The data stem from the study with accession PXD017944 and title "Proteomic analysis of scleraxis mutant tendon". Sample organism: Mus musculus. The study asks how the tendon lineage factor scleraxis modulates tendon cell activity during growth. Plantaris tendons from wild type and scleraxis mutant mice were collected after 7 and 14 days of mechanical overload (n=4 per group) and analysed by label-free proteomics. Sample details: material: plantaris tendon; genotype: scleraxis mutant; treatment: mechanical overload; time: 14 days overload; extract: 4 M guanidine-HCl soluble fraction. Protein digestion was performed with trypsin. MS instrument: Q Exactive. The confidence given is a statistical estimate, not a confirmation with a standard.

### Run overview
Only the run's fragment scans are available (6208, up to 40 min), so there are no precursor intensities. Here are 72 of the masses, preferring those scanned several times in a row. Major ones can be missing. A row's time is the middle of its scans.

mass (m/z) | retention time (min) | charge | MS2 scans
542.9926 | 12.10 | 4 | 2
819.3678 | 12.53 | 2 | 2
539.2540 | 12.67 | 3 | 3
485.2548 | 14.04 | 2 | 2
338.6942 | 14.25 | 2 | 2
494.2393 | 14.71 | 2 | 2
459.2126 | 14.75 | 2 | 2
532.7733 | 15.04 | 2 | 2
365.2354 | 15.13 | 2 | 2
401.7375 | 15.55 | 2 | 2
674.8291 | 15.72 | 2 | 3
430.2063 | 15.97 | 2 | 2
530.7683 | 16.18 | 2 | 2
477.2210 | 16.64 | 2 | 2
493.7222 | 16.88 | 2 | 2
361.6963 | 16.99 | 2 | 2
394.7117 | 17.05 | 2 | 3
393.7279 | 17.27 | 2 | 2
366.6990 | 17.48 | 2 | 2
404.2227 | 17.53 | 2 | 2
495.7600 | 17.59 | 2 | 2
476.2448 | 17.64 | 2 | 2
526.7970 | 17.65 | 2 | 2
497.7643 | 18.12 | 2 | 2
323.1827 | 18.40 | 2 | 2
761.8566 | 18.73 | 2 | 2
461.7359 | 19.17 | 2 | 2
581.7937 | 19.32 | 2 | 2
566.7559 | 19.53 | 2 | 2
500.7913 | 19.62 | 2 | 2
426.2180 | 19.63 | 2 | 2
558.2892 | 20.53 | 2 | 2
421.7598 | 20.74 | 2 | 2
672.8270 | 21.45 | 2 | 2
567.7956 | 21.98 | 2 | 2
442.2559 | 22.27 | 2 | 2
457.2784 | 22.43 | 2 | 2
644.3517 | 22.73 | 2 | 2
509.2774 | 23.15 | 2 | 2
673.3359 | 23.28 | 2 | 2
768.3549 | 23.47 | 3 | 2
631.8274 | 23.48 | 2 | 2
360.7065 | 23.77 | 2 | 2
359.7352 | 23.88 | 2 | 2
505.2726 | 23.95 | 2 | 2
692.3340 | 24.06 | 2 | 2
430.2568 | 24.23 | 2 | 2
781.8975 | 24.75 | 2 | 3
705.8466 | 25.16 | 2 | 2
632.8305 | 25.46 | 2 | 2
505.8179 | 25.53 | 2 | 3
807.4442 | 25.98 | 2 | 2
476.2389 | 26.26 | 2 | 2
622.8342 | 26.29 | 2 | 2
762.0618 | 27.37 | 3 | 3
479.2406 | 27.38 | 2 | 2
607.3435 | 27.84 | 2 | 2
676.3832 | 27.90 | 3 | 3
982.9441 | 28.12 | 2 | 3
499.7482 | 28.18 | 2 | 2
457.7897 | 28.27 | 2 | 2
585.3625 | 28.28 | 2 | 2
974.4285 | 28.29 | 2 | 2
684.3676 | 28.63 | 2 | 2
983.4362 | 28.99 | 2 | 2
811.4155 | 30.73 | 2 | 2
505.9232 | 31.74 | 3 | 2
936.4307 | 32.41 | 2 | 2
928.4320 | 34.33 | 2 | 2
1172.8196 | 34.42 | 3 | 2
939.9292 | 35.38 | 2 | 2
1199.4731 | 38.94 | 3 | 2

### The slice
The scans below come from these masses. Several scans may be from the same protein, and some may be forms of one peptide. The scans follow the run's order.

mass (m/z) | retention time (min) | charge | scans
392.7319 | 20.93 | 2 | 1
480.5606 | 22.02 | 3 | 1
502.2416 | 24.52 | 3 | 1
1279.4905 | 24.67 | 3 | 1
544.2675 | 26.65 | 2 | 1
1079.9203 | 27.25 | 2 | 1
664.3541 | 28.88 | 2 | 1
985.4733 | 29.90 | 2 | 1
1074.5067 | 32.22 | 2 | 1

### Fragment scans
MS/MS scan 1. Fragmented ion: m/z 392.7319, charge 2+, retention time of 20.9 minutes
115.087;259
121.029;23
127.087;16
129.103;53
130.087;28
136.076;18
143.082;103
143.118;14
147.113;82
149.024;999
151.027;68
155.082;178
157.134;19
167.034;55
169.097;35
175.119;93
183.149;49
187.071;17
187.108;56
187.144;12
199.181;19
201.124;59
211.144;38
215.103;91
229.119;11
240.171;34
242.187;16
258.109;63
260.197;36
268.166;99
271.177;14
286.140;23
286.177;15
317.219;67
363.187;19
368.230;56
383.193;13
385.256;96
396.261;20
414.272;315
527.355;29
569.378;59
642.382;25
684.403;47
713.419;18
Ranked matches:
1. AADIPGLK - almost certain, 99%
Peak annotations: 115.087 a2, 129.103 y1-H2O, 130.087 y1-NH3, 143.082 b2, 147.113 y1, 242.187 y2-H2O, 258.109 b3, 260.197 y2, 268.166 IPG internal, 317.219 y3, 383.193 DIPG internal, 396.261 y4-H2O, 414.272 y4, 527.355 y5, 642.382 y6, 713.419 y7

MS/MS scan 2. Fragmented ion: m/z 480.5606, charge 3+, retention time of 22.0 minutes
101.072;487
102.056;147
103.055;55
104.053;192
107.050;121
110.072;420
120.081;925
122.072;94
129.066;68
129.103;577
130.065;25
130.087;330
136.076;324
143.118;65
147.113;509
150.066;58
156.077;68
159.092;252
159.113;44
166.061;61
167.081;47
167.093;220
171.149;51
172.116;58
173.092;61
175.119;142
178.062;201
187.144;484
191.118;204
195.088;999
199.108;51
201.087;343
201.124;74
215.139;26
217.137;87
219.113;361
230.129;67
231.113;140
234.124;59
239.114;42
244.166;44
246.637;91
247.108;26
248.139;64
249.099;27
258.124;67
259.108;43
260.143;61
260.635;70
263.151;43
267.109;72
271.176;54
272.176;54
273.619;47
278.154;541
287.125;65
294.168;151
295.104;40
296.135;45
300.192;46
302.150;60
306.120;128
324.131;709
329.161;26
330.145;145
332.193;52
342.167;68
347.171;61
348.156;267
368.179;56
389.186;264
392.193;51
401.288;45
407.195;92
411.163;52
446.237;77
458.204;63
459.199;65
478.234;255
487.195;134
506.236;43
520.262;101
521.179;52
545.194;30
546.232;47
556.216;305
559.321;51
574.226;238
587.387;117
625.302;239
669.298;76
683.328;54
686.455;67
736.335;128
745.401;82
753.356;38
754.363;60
Ranked matches:
1. GHEYSIQFAEMK - almost certain, 99%
Peak annotations: 101.072 imm Q, 102.056 imm E, 104.053 imm M, 110.072 imm H, 120.081 imm F, 129.103 y1-H2O, 130.087 y1-NH3, 136.076 imm Y, 147.113 y1, 167.093 a2, 173.092 AE-CO internal, 191.118 FA-CO internal, 195.088 b2, 201.087 AE internal, 201.124 SI internal, 219.113 FA internal, 239.114 HE-CO internal, 249.099 HE-H2O internal, 260.143 y2-H2O, 267.109 HE internal, 278.154 y2, 296.135 a3, 306.120 b3-H2O, 324.131 b3, 330.145 FAE-H2O internal, 347.171 QFA internal, 348.156 FAE internal, 368.179 y6-H2O++, 389.186 y3-H2O, 407.195 y3, 459.199 a4, 478.234 y4, 487.195 b4, 546.232 a5, 556.216 b5-H2O, 574.226 b5, 625.302 y5, 669.298 b6-H2O, 736.335 y6-NH3, 753.356 y6

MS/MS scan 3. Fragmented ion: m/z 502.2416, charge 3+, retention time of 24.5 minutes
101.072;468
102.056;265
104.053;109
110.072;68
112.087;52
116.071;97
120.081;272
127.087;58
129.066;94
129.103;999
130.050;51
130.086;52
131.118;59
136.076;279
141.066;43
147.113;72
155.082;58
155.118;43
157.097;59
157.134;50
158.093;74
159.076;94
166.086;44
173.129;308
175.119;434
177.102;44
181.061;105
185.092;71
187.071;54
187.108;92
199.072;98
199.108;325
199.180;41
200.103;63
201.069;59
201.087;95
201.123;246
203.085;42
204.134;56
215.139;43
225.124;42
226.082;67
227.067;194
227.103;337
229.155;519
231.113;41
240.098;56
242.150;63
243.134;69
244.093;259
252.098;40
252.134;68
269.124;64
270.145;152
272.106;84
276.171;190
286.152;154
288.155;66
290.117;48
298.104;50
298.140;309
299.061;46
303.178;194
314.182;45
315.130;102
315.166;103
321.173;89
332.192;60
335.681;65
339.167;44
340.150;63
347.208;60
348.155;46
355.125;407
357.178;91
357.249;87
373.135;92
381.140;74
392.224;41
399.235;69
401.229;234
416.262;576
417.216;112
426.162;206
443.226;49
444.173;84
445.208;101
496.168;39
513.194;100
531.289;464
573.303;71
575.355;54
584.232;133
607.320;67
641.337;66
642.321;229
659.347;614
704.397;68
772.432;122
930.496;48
Ranked matches:
1. EDQAMSAIQDLQR - almost certain, 99%
Peak annotations: 101.072 imm Q, 102.056 a1, 104.053 imm M, 112.087 imm R-NH3, 158.093 y1-NH3, 175.119 y1, 227.067 b2-H2O, 272.106 AMS-H2O internal, 286.152 y2-NH3, 290.117 AMS internal, 303.178 y2, 315.130 DQA internal, 321.173 y5-H2O++, 355.125 b3-H2O, 357.178 IQD internal, 373.135 b3, 399.235 y3-NH3, 416.262 y3, 426.162 b4-H2O, 444.173 b4, 531.289 y4, 641.337 y5-H2O, 642.321 y5-NH3, 659.347 y5, 772.432 y6, 930.496 y8

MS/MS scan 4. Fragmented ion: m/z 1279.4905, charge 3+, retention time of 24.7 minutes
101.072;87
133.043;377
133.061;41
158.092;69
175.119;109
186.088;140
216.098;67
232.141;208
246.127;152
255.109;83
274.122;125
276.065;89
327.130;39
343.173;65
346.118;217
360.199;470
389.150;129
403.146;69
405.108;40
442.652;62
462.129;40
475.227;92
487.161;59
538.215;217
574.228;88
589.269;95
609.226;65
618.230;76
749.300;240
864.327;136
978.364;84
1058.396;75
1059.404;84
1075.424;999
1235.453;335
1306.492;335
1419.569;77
Ranked matches:
1. GQC[+57.0215]LDGQC[+57.0215]IC[+57.0215]DEGFTGEDC[+57.0215]SQLAC[+57.0215]PNDC[+57.0215]NDQGR - highly likely, 90%
Peak annotations: 101.072 imm Q, 133.043 imm C(cam), 158.092 a2, 175.119 y1, 186.088 b2, 216.098 SQ internal, 232.141 y2, 246.127 C[+57.0215]L-CO internal, 274.122 C[+57.0215]L internal, 276.065 C[+57.0215]D internal, 327.130 PND internal, 343.173 y3-NH3, 346.118 b3, 360.199 y3, 389.150 C[+57.0215]LD internal, 403.146 TGED internal, 405.108 C[+57.0215]DE internal, 462.129 C[+57.0215]DEG internal, 475.227 y4, 487.161 C[+57.0215]PND internal, 538.215 y9++, 574.228 b5, 589.269 y5, 609.226 y10-H2O++, 618.230 y10++, 749.300 y6, 864.327 y7, 978.364 y8, 1058.396 y9-NH3, 1059.404 y9-NH3 isotope, 1075.424 y9, 1235.453 y10, 1306.492 y11, 1419.569 y12

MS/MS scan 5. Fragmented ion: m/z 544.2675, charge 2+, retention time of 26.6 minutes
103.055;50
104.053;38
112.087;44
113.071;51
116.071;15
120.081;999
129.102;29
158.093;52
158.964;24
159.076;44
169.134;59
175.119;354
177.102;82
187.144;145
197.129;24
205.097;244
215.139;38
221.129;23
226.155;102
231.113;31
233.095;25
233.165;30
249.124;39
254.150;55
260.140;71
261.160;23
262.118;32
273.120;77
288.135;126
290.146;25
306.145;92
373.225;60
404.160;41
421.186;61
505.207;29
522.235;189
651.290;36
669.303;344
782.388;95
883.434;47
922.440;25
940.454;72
Ranked matches:
1. FGTLFTMDR - almost certain, 99%
Peak annotations: 104.053 imm M, 112.087 imm R-NH3, 120.081 imm F, 158.093 y1-NH3, 159.076 GT internal, 175.119 y1, 177.102 a2, 187.144 TL-CO internal, 197.129 TL-H2O internal, 205.097 b2, 215.139 TL internal, 221.129 FT-CO internal, 231.113 FT-H2O internal, 233.095 TM internal, 233.165 LF-CO internal, 249.124 FT internal, 261.160 LF internal, 273.120 y2-NH3, 288.135 b3-H2O, 290.146 y2, 306.145 b3, 404.160 y3-NH3, 421.186 y3, 505.207 y4-NH3, 522.235 y4, 651.290 y5-H2O, 669.303 y5, 782.388 y6, 883.434 y7, 922.440 y8-H2O, 940.454 y8

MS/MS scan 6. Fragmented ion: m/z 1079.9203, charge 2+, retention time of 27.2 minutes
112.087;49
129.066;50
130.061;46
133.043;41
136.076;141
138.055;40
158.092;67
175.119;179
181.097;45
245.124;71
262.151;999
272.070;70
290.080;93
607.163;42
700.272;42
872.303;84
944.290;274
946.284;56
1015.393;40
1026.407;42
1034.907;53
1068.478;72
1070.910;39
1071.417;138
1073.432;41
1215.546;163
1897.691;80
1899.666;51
Ranked matches:
1. EC[+57.0215]YC[+57.0215]PPDFPSALYC[+57.0215]DSR + a sodium ion in place of a proton (+21.982 Da) (site open) - about even, 40%
Peak annotations: 112.087 imm R-NH3, 133.043 imm C(cam), 136.076 imm Y, 158.092 y1-NH3, 175.119 y1, 245.124 y2-NH3, 262.151 y2, 272.070 b2-H2O, 290.080 b2, 700.272 y5, 944.290 b7, 1015.393 y16++, 1068.478 y9, 1070.910 parent-H2O++, 1215.546 y10, 1897.691 b15

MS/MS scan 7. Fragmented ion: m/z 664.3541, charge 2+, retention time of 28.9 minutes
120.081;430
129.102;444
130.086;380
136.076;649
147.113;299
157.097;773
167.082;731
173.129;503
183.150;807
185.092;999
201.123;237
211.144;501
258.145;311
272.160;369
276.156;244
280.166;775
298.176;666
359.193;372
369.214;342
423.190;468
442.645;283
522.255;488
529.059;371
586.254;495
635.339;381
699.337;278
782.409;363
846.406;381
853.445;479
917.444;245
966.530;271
Ranked matches:
1. LPSLAFLYM[+15.9949]EK - almost certain, 99%
Peak annotations: 120.081 imm F, 129.102 y1-H2O, 130.086 y1-NH3, 136.076 imm Y, 147.113 y1, 157.097 PS-CO internal, 167.082 PS-H2O internal, 173.129 SL-CO internal, 183.150 a2, 185.092 PS internal, 201.123 SL internal, 211.144 b2, 258.145 y2-H2O, 272.160 SLA internal, 276.156 y2, 280.166 b3-H2O, 298.176 b3, 359.193 y3-CH4SO, 369.214 PSLA internal, 423.190 y3, 522.255 y4-CH4SO, 586.254 y4, 635.339 y5-CH4SO, 699.337 y5, 782.409 y6-CH4SO, 846.406 y6, 853.445 y7-CH4SO, 917.444 y7, 966.530 y8-CH4SO

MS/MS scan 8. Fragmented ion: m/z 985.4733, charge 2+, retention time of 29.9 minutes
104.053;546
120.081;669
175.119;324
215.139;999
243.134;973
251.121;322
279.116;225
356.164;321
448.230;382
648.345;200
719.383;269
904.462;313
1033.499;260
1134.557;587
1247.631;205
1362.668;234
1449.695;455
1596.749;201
Ranked matches:
1. EIMFSDITENAATVSWR - almost certain, 99%
Peak annotations: 104.053 imm M, 120.081 imm F, 175.119 y1, 215.139 a2, 243.134 b2, 251.121 MF-CO internal, 279.116 MF internal, 356.164 b3-H2O, 448.230 y3, 648.345 y5, 719.383 y6, 904.462 y8, 1033.499 y9, 1134.557 y10, 1247.631 y11, 1362.668 y12, 1449.695 y13, 1596.749 y14

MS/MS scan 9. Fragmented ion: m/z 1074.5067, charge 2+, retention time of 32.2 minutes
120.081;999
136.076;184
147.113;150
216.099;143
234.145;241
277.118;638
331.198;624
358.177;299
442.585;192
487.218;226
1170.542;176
Ranked matches:
1. [-17.0265]-QVFEYSQISQFEQGYPSK - highly likely, 90%
Peak annotations: 120.081 imm F, 136.076 imm Y, 147.113 y1, 216.099 SQ internal, 234.145 y2, 277.118 FE internal, 331.198 y3, 358.177 b3, 487.218 b4, 1170.542 y10

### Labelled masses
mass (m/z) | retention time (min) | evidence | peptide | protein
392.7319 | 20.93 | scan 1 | AADIPGLK | Tnc
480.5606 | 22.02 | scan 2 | GHEYSIQFAEMK | Tnc
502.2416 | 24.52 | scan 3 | EDQAMSAIQDLQR | Myoc
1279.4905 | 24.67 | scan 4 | GQC[+57.0215]LDGQC[+57.0215]IC[+57.0215]DEGFTGEDC[+57.0215]SQLAC[+57.0215]PNDC[+57.0215]NDQGR | Tnc
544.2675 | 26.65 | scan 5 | FGTLFTMDR | Tgfbi
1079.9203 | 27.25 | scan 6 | EC[+57.0215]YC[+57.0215]PPDFPSALYC[+57.0215]DSR with a sodium ion in place of a proton (+21.982 Da) (unlocalised) (only a guess) | Prelp, if the peptide is right
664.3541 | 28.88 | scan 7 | LPSLAFLYM[+15.9949]EK | Prelp
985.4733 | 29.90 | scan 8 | EIMFSDITENAATVSWR | Tnc
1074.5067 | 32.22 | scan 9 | [-17.0265]-QVFEYSQISQFEQGYPSK | Myoc

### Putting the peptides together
- Scans 1, 2, 4 and 8: 4 peptides of Tenascin (Tnc, Q80YX1). These scans cover residues 198-230, 1128-1135, 1624-1640 and 2083-2094 of its 2110 residues.
- Scans 3 and 9: 2 peptides of Myocilin (Myoc, O70624). These scans cover residues 50-62 and 283-300 of its 490 residues.